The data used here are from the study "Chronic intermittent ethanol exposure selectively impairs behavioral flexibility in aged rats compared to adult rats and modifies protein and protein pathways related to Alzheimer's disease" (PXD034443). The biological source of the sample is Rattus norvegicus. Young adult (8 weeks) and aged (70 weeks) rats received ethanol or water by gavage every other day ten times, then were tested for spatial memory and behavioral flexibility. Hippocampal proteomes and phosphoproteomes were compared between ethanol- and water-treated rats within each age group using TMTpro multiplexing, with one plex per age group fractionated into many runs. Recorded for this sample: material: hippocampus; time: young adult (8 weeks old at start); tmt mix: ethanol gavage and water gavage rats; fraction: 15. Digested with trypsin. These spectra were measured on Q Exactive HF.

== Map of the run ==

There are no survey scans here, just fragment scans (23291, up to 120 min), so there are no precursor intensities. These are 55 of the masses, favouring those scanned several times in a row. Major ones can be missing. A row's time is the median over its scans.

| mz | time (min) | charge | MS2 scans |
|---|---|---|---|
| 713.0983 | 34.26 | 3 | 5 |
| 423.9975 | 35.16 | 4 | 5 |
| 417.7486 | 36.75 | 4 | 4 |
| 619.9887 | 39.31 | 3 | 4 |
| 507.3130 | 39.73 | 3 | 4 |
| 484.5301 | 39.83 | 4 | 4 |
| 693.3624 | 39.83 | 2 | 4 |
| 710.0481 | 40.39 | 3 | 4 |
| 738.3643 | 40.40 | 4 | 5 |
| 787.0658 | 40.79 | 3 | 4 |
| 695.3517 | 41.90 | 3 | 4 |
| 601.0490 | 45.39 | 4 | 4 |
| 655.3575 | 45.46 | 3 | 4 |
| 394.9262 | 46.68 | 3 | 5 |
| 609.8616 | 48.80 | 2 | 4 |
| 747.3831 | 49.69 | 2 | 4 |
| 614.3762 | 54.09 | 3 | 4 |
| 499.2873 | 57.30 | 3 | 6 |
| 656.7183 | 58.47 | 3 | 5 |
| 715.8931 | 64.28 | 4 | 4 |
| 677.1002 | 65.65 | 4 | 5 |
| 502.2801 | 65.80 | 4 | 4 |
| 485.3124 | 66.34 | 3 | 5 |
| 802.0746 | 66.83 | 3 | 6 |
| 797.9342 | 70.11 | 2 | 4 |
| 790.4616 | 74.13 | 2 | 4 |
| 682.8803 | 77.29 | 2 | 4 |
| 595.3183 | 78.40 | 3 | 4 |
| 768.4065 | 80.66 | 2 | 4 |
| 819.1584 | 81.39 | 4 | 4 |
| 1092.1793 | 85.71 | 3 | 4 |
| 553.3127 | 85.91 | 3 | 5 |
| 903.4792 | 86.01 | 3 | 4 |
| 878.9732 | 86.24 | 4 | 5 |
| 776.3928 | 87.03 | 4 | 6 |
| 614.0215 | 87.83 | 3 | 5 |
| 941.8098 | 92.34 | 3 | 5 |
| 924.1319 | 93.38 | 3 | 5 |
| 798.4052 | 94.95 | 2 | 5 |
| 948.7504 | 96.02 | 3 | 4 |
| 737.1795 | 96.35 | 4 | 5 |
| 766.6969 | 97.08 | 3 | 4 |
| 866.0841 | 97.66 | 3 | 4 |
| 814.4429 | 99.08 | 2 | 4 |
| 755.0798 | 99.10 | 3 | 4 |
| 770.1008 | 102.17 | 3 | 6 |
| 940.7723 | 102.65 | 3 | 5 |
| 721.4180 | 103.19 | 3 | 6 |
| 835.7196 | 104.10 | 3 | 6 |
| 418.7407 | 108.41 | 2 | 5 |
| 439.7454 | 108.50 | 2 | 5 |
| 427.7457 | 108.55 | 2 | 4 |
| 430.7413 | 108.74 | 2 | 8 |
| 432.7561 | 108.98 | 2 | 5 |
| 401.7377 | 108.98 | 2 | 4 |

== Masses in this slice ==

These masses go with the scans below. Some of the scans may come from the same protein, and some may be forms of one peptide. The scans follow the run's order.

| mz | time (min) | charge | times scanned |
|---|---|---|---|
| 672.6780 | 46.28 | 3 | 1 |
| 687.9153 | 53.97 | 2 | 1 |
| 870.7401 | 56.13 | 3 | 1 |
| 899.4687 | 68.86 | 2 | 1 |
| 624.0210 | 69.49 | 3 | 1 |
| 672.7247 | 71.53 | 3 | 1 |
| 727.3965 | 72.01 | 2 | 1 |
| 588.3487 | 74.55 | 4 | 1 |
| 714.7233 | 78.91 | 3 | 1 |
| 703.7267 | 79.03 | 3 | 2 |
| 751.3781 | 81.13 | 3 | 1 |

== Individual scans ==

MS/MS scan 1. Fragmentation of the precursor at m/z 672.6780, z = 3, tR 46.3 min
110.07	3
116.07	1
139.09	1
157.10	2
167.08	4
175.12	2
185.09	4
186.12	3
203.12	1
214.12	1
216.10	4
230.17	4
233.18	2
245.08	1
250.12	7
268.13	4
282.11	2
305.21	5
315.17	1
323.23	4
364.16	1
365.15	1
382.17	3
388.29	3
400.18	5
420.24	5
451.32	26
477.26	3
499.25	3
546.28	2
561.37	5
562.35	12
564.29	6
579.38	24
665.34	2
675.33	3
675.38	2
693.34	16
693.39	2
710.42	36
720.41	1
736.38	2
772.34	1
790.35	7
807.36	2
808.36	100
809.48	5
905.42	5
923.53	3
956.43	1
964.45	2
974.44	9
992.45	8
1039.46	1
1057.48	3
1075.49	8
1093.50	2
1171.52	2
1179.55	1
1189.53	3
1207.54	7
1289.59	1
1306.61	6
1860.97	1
Annotated peaks: y1 +K[+304.2071] at 451.32 | y2 +Q at 579.38 | y3 +M at 710.42 | y4 +V at 809.48 | y5 +N at 923.53 | b1 +[+304.2071]-D at 420.24 | b2 +G at 477.26 | b3 +S at 564.29 | b4 +E at 693.34 | b5 +D at 808.36 | b6 +P at 905.42 | b7 +S at 992.45 | b8 +T at 1093.50 | b9 +N at 1207.54 | b10 +V at 1306.61 | y2-H2O at 561.37 | y2-NH3 at 562.35 | y3-NH3 at 693.39 | b3-H2O at 546.28 | b4-H2O at 675.33 | b5-H2O at 790.35 | b7-H2O at 974.44 | b8-H2O at 1075.49 | b9-H2O at 1189.53 | b10-NH3 at 1289.59 | a4 at 665.34 | a7 at 964.45 | a9 at 1179.55 | internal PS-CO at 157.10 | internal PS-H2O at 167.08 | internal PS at 185.09 | internal NV-CO at 186.12 | internal NV at 214.12 | internal TN at 216.10 | internal ED at 245.08 | internal TNV at 315.17 | internal PSTN at 400.18 | internal PSTNV at 499.25 | cleaved tag at 305.21
Peptide candidates:
- [+304.2071]-DGSEDPSTNVMQK[+304.2071]: 0.99
From: Nonsense-mediated mRNA decay factor SMG9 (Smg9, Q5PQS6)

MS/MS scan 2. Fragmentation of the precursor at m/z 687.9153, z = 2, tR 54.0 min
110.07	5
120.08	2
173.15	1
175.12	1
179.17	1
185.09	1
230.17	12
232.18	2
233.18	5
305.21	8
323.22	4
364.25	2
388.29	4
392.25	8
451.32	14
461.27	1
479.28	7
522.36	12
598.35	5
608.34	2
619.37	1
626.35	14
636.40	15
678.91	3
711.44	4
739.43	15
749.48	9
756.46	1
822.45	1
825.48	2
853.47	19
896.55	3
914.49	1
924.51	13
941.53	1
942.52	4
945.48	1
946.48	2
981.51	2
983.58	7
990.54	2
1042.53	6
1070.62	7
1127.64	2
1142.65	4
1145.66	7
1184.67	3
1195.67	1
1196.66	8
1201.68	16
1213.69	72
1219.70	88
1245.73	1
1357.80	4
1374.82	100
Annotated peaks: y1 +K[+304.2071] at 451.32 | y2 +A at 522.36 | y3 +N at 636.40 | y4 +L at 749.48 | y5 +F at 896.55 | y6 +S at 983.58 | b1 +[+304.2071]-S at 392.25 | b2 +S at 479.28 | b3 +F at 626.35 | b4 +L at 739.43 | b5 +N at 853.47 | b6 +A at 924.51 | y3-NH3 at 619.37 | b2-H2O at 461.27 | b3-H2O at 608.34 | a1 at 364.25 | a3 at 598.35 | a4 at 711.44 | a5 at 825.48 | precursor-H2O++ at 678.91 | precursor at 1374.82 | immonium F at 120.08 | cleaved tag at 305.21
Peptide candidates:
- [+304.2071]-SSFLNAK[+304.2071]: 0.99
From: Rap guanine nucleotide exchange factor 2 (Rapgef2, F1M386)

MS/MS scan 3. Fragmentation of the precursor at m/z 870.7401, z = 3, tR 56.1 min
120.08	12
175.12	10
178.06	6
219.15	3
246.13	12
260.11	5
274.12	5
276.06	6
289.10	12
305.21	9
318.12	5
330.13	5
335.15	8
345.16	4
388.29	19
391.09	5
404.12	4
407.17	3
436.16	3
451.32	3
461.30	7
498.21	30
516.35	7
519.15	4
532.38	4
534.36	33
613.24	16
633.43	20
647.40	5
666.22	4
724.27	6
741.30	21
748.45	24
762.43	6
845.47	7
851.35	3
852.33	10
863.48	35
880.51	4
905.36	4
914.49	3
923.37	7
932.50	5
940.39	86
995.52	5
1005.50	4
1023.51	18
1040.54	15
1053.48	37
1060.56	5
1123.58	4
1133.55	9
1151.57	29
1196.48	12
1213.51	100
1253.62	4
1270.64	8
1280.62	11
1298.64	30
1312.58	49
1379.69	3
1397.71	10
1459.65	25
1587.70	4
Annotated peaks: y1 +R at 175.12 | y2 +C[+57.0215] at 335.15 | y3 +Y at 498.21 | y4 +D at 613.24 | y5 +Q at 741.30 | y7 +AQ at 940.39 | y8 +I at 1053.48 | y9 +C[+57.0215] at 1213.51 | y10 +V at 1312.58 | y11 +F at 1459.65 | y12 +Q at 1587.70 | b2 +TK[+304.2071] at 534.36 | b3 +V at 633.43 | b4 +D at 748.45 | b5 +D at 863.48 | b6 +C[+57.0215] at 1023.51 | b7 +Q at 1151.57 | b8 +F at 1298.64 | b9 +V at 1397.71 | y2-NH3 at 318.12 | y5-NH3 at 724.27 | y6-H2O at 851.35 | y6-NH3 at 852.33 | y7-NH3 at 923.37 | y9-NH3 at 1196.48 | b2-H2O at 516.35 | b5-H2O at 845.47 | b6-H2O at 1005.50 | b7-H2O at 1133.55 | b8-H2O at 1280.62 | b9-H2O at 1379.69 | a6 at 995.52 | a7 at 1123.58 | a8 at 1270.64 | internal C[+57.0215]I-CO at 246.13 | internal VC[+57.0215] at 260.11 | internal C[+57.0215]I at 274.12 | internal DC[+57.0215] at 276.06 | internal C[+57.0215]Q at 289.10 | internal VDD at 330.13 | internal C[+57.0215]IA at 345.16 | internal DDC[+57.0215] at 391.09 | internal DC[+57.0215]Q at 404.12 | internal FVC[+57.0215] at 407.17 | internal C[+57.0215]QF at 436.16 | internal DDC[+57.0215]Q at 519.15 | internal K[+304.2071]V at 532.38 | internal K[+304.2071]VD at 647.40 | internal K[+304.2071]VDD at 762.43 | immonium F at 120.08 | cleaved tag at 305.21
Peptide candidates:
- TK[+304.2071]VDDC[+57.0215]QFVC[+57.0215]IAQQDYC[+57.0215]R: 0.99
From: Rap guanine nucleotide exchange factor 2 (Rapgef2, F1M386)

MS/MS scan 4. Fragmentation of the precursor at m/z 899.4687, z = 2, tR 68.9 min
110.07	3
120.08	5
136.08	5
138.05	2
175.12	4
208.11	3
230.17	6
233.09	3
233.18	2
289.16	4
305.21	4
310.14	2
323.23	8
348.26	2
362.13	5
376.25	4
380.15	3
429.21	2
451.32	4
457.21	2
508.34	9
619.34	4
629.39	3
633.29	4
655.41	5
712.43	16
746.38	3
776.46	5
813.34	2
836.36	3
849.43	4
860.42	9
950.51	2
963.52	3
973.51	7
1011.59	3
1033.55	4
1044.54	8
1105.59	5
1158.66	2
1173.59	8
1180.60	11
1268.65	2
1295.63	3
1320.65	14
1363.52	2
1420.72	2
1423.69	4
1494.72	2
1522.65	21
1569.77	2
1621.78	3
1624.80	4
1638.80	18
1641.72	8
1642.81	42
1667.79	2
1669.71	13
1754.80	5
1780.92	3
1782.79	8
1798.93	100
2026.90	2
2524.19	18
Annotated peaks: y1 +R at 175.12 | y2 +N at 289.16 | b1 +[+304.2071]-A at 376.25 | b3 +QD at 619.34 | b5 +TE at 849.43 | b7 +LA at 1033.55 | a1 at 348.26 | immonium Y at 136.08 | cleaved tag at 305.21
Peptide candidates:
- [+304.2071]-AQDTELAAYLENR: 0.90
From: Diacylglycerol kinase zeta (Dgkz, O08560)

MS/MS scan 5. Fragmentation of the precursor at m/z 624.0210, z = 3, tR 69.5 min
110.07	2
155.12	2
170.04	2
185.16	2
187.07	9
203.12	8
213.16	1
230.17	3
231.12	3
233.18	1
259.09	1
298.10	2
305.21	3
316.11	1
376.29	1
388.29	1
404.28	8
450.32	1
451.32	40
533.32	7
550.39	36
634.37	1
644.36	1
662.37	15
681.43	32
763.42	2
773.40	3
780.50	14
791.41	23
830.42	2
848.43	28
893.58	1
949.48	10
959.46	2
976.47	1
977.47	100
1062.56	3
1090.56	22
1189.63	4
Annotated peaks: y1 +K[+304.2071] at 451.32 | y2 +V at 550.39 | y3 +M at 681.43 | y4 +V at 780.50 | y5 +I at 893.58 | b1 +[+304.2071]-V at 404.28 | b2 +E at 533.32 | b3 +E at 662.37 | b4 +E at 791.41 | b5 +G at 848.43 | b6 +E at 977.47 | b7 +I at 1090.56 | b8 +V at 1189.63 | b3-H2O at 644.36 | b4-H2O at 773.40 | b5-H2O at 830.42 | b6-H2O at 959.46 | a1 at 376.29 | a3 at 634.37 | a4 at 763.42 | a6 at 949.48 | a7 at 1062.56 | internal IV-CO at 185.16 | internal EG at 187.07 | internal VM-CO at 203.12 | internal IV at 213.16 | internal VM at 231.12 | internal EE at 259.09 | internal EEG-H2O at 298.10 | internal EEG at 316.11 | cleaved tag at 305.21
Peptide candidates:
- [+304.2071]-VEEEGEIVMVK[+304.2071]: 0.99
From: Rap guanine nucleotide exchange factor 2 (Rapgef2, F1M386)

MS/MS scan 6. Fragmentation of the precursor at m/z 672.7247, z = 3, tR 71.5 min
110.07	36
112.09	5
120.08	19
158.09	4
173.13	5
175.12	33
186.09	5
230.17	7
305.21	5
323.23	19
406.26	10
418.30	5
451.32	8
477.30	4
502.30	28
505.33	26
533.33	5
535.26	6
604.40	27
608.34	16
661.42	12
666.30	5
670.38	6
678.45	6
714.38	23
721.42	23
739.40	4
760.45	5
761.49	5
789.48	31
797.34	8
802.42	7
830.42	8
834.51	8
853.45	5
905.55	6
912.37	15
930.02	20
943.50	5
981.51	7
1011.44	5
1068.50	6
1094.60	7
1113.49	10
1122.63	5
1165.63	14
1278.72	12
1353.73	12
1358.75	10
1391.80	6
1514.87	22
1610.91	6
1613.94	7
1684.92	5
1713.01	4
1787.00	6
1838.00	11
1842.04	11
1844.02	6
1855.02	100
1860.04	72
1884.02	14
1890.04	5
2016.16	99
Annotated peaks: y1 +R at 175.12 | y4 +VVE at 502.30 | y6 +PD at 714.38 | y14 at 1610.91 | b1 +[+304.2071]-T at 406.26 | b2 +A at 477.30 | b3 +M at 608.34 | b4 +L at 721.42 | b5 +L at 834.51 | b6 +A at 905.55 | b11 at 1514.87 | b12 +V at 1613.94 | b13 +V at 1713.01 | b14 +E at 1842.04 | y1-NH3 at 158.09 | y7-NH3 at 853.45 | y8-NH3 at 981.51 | y9-NH3 at 1094.60 | y10-NH3 at 1165.63 | y11-NH3 at 1278.72 | y12-NH3 at 1391.80 | precursor at 2016.16 | immonium R-NH3 at 112.09 | cleaved tag at 305.21
Peptide candidates:
- [+304.2071]-TAMLLALQRPDVVER: 0.99
From: sn-1-specific diacylglycerol lipase ABHD11 (Abhd11, A0A8I6AS56)

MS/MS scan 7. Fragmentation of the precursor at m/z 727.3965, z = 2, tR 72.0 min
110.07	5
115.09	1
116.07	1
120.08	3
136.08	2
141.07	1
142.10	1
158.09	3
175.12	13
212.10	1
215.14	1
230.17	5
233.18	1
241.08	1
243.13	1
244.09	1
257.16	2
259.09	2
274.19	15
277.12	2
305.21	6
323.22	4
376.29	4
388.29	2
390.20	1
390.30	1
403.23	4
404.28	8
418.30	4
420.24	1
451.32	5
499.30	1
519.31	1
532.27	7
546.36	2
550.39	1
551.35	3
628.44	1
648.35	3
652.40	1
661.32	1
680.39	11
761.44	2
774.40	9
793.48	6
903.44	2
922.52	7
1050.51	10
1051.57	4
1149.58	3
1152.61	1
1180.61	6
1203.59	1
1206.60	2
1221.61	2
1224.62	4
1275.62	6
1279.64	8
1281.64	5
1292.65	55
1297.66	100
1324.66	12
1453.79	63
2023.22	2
Annotated peaks: y1 +R at 175.12 | y2 +V at 274.19 | y3 +E at 403.23 | y4 +E at 532.27 | y5 +E at 661.32 | y6 +L at 774.40 | y7 +E at 903.44 | y8 +F at 1050.51 | b1 +[+304.2071]-V at 404.28 | b2 +F at 551.35 | b3 +E at 680.39 | b4 +L at 793.48 | b5 +E at 922.52 | b6 +E at 1051.57 | b7 +E at 1180.61 | y1-NH3 at 158.09 | y2-NH3 at 257.16 | a1 at 376.29 | a3 at 652.40 | a7 at 1152.61 | precursor at 1453.79 | internal FEL at 390.20 | immonium F at 120.08 | cleaved tag at 305.21
Peptide candidates:
- [+304.2071]-VFELEEEVR: 0.99
From: WD repeat-containing protein 18 (Wdr18, Q499N3)

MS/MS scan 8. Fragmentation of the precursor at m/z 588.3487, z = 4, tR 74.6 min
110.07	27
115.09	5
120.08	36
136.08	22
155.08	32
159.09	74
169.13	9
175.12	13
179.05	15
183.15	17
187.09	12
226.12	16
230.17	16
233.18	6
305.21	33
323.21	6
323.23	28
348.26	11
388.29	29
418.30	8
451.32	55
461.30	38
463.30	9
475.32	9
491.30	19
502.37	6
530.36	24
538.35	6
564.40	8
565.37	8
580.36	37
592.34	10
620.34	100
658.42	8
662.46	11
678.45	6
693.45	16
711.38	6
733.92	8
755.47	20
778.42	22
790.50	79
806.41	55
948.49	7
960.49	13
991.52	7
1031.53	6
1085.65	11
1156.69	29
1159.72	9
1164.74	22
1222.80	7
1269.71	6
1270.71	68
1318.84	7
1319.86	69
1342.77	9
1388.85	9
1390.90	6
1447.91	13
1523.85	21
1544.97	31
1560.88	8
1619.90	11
Annotated peaks: y1 +K[+304.2071] at 451.32 | y2 +E at 580.36 | y3 +L at 693.45 | y4 +P at 790.50 | y5 +K[+304.2071] at 1222.80 | y6 +P at 1319.86 | y7 +A at 1390.90 | y8 +G at 1447.91 | y9 +P at 1544.97 | b1 +[+304.2071]-W at 491.30 | b2 +E at 620.34 | b3 +W at 806.41 | b5 +PG at 960.49 | b6 +A at 1031.53 | b8 +PK[+304.2071] at 1560.88 | a1 at 463.30 | a2 at 592.34 | a3 at 778.42 | internal PG at 155.08 | internal PGA at 226.12 | internal PK[+304.2071]-CO at 502.37 | internal PK[+304.2071] at 530.36 | internal GAPK[+304.2071] at 658.42 | internal PGAPK[+304.2071] at 755.47 | immonium W at 159.09 | cleaved tag at 305.21
Peptide candidates:
- [+304.2071]-WEWPGAPK[+304.2071]PLEK[+304.2071]: 0.99
From: FHF complex subunit HOOK interacting protein 2A (Fhip2a, D4A3I5)

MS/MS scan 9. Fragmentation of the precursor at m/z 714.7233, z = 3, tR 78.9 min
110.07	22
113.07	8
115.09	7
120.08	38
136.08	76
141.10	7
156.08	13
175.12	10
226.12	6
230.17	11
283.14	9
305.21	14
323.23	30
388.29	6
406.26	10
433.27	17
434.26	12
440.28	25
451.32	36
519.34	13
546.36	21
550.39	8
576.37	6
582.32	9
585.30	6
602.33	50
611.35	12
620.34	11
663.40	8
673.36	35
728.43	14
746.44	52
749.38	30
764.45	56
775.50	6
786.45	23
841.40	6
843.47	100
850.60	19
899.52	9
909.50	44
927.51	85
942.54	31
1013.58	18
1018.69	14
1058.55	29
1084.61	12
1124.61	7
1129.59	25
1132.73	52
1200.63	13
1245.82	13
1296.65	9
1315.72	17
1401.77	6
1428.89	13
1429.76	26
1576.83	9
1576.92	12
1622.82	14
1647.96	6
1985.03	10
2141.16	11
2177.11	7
Annotated peaks: y1 +R at 175.12 | y6 at 602.33 | y7 +A at 673.36 | y8 +L at 786.45 | y9 +G at 843.47 | y10 +V at 942.54 | y11 +A at 1013.58 | y12 +A at 1084.61 | b1 +[+304.2071]-T at 406.26 | b2 +I at 519.34 | b3 +G at 576.37 | b4 +S at 663.40 | b5 +T at 764.45 | b6 +Y at 927.51 | b7 +M at 1058.55 | b8 +A at 1129.59 | b9 +A at 1200.63 | y6-NH3 at 585.30 | b5-H2O at 746.44 | b6-H2O at 909.50 | a6 at 899.52 | immonium Y at 136.08 | cleaved tag at 305.21
Peptide candidates:
- [+304.2071]-TIGSTYMAAVGLAPTAGTR: 0.99
From: Adenylate cyclase type 1 (Adcy1, A0ABK0LB28)

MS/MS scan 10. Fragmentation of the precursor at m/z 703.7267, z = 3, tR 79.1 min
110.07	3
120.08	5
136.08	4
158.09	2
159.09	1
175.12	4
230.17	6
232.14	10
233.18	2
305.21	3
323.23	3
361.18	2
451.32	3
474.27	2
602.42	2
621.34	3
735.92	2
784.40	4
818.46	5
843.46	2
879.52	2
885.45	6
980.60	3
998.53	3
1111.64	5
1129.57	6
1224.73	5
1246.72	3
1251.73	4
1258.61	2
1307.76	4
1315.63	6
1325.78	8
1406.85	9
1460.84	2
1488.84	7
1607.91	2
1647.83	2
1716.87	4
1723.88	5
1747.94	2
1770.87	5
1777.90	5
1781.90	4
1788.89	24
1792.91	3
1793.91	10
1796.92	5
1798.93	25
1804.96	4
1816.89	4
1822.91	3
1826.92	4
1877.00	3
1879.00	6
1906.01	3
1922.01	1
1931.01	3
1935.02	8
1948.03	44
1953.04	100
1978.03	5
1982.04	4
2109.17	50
Annotated peaks: y1 +R at 175.12 | y2 +G at 232.14 | y3 +E at 361.18 | y4 +L at 474.27 | y5 +F at 621.34 | y6 +Y at 784.40 | y7 +T at 885.45 | y8 +L at 998.53 | y9 +M at 1129.57 | y10 +E at 1258.61 | y11 +G at 1315.63 | y12 +K[+304.2071] at 1747.94 | b4 at 980.60 | b5 +M at 1111.64 | b6 +L at 1224.73 | b7 +T at 1325.78 | b8 +Y at 1488.84 | b9++ +F at 818.46 | y1-NH3 at 158.09 | b7-H2O at 1307.76 | b8-H2O++ at 735.92 | a8 at 1460.84 | precursor at 2109.17 | immonium F at 120.08 | immonium Y at 136.08 | cleaved tag at 305.21
Peptide candidates:
- [+304.2071]-GK[+304.2071]GEMLTYFLEGR: 0.99
From: Adenylate cyclase type 1 (Adcy1, A0ABK0LB28)

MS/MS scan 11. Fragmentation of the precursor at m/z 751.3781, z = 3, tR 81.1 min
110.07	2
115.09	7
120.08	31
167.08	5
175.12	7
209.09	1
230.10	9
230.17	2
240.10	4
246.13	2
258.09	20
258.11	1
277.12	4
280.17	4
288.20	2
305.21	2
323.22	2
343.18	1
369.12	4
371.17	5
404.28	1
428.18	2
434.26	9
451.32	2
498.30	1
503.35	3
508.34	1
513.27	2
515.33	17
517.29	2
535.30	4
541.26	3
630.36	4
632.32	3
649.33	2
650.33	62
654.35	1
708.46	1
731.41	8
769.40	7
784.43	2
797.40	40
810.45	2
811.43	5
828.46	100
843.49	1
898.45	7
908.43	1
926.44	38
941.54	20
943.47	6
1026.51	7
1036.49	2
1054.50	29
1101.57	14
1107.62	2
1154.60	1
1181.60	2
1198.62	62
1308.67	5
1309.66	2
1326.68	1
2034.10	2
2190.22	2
Annotated peaks: y1 +R at 175.12 | y2 +L at 288.20 | y4 +NL at 515.33 | y5 +D at 630.36 | y6 +T at 731.41 | y7 +P at 828.46 | y8 +L at 941.54 | y9 +C[+57.0215] at 1101.57 | y10 +P at 1198.62 | y11 +Q at 1326.68 | b1 +[+304.2071]-E at 434.26 | b2 +T at 535.30 | b3 +D at 650.33 | b4 +F at 797.40 | b5 +E at 926.44 | b6 +Q at 1054.50 | y4-NH3 at 498.30 | y7-H2O at 810.45 | y7-NH3 at 811.43 | y10-NH3 at 1181.60 | y11-H2O at 1308.67 | y11-NH3 at 1309.66 | b2-H2O at 517.29 | b3-H2O at 632.32 | b5-H2O at 908.43 | b6-H2O at 1036.49 | a4 at 769.40 | a5 at 898.45 | a6 at 1026.51 | internal PC[+57.0215]-CO at 230.10 | internal EQ-H2O at 240.10 | internal PC[+57.0215] at 258.09 | internal EQ at 258.11 | internal FE at 277.12 | internal PC[+57.0215]L at 371.17 | internal PTDN at 428.18 | internal PTDNL at 541.26 | internal PTDNLL at 654.35 | immonium F at 120.08 | cleaved tag at 305.21
Peptide candidates:
- [+304.2071]-ETDFEQPC[+57.0215]LPTDNLLR: 0.99
From: Ubiquitin carboxyl-terminal hydrolase 10 (Usp10, Q3KR59)

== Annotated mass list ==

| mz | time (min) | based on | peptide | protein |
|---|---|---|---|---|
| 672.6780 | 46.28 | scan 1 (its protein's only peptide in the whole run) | [+304.2071]-DGSEDPSTNVMQK[+304.2071] | Smg9 (rests on one peptide) |
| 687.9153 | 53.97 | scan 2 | [+304.2071]-SSFLNAK[+304.2071] | Rapgef2 |
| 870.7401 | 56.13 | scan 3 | TK[+304.2071]VDDC[+57.0215]QFVC[+57.0215]IAQQDYC[+57.0215]R | Rapgef2 |
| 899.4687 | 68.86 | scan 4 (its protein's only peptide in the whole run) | [+304.2071]-AQDTELAAYLENR | Dgkz (rests on one peptide) |
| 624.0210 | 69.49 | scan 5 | [+304.2071]-VEEEGEIVMVK[+304.2071] | Rapgef2 |
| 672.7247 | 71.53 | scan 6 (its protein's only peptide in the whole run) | [+304.2071]-TAMLLALQRPDVVER | Abhd11 (rests on one peptide) |
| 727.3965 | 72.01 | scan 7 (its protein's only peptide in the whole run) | [+304.2071]-VFELEEEVR | Wdr18 (rests on one peptide) |
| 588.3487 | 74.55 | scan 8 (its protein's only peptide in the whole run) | [+304.2071]-WEWPGAPK[+304.2071]PLEK[+304.2071] | Fhip2a (rests on one peptide) |
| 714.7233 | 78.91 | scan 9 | [+304.2071]-TIGSTYMAAVGLAPTAGTR | Adcy1 |
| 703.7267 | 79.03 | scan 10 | [+304.2071]-GK[+304.2071]GEMLTYFLEGR | Adcy1 |
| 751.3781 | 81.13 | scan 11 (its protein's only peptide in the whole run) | [+304.2071]-ETDFEQPC[+57.0215]LPTDNLLR | Usp10 (rests on one peptide) |

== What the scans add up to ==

- Scans 2, 3 and 5: 3 peptides of Rap guanine nucleotide exchange factor 2 (Rapgef2, F1M386). These scans cover residues 216-233, 245-255 and 959-965 of its 1496 residues.
- Scans 9 and 10: 2 peptides of Adenylate cyclase type 1 (Adcy1, A0ABK0LB28). These scans cover residues 920-938 and 1044-1056 of its 1119 residues.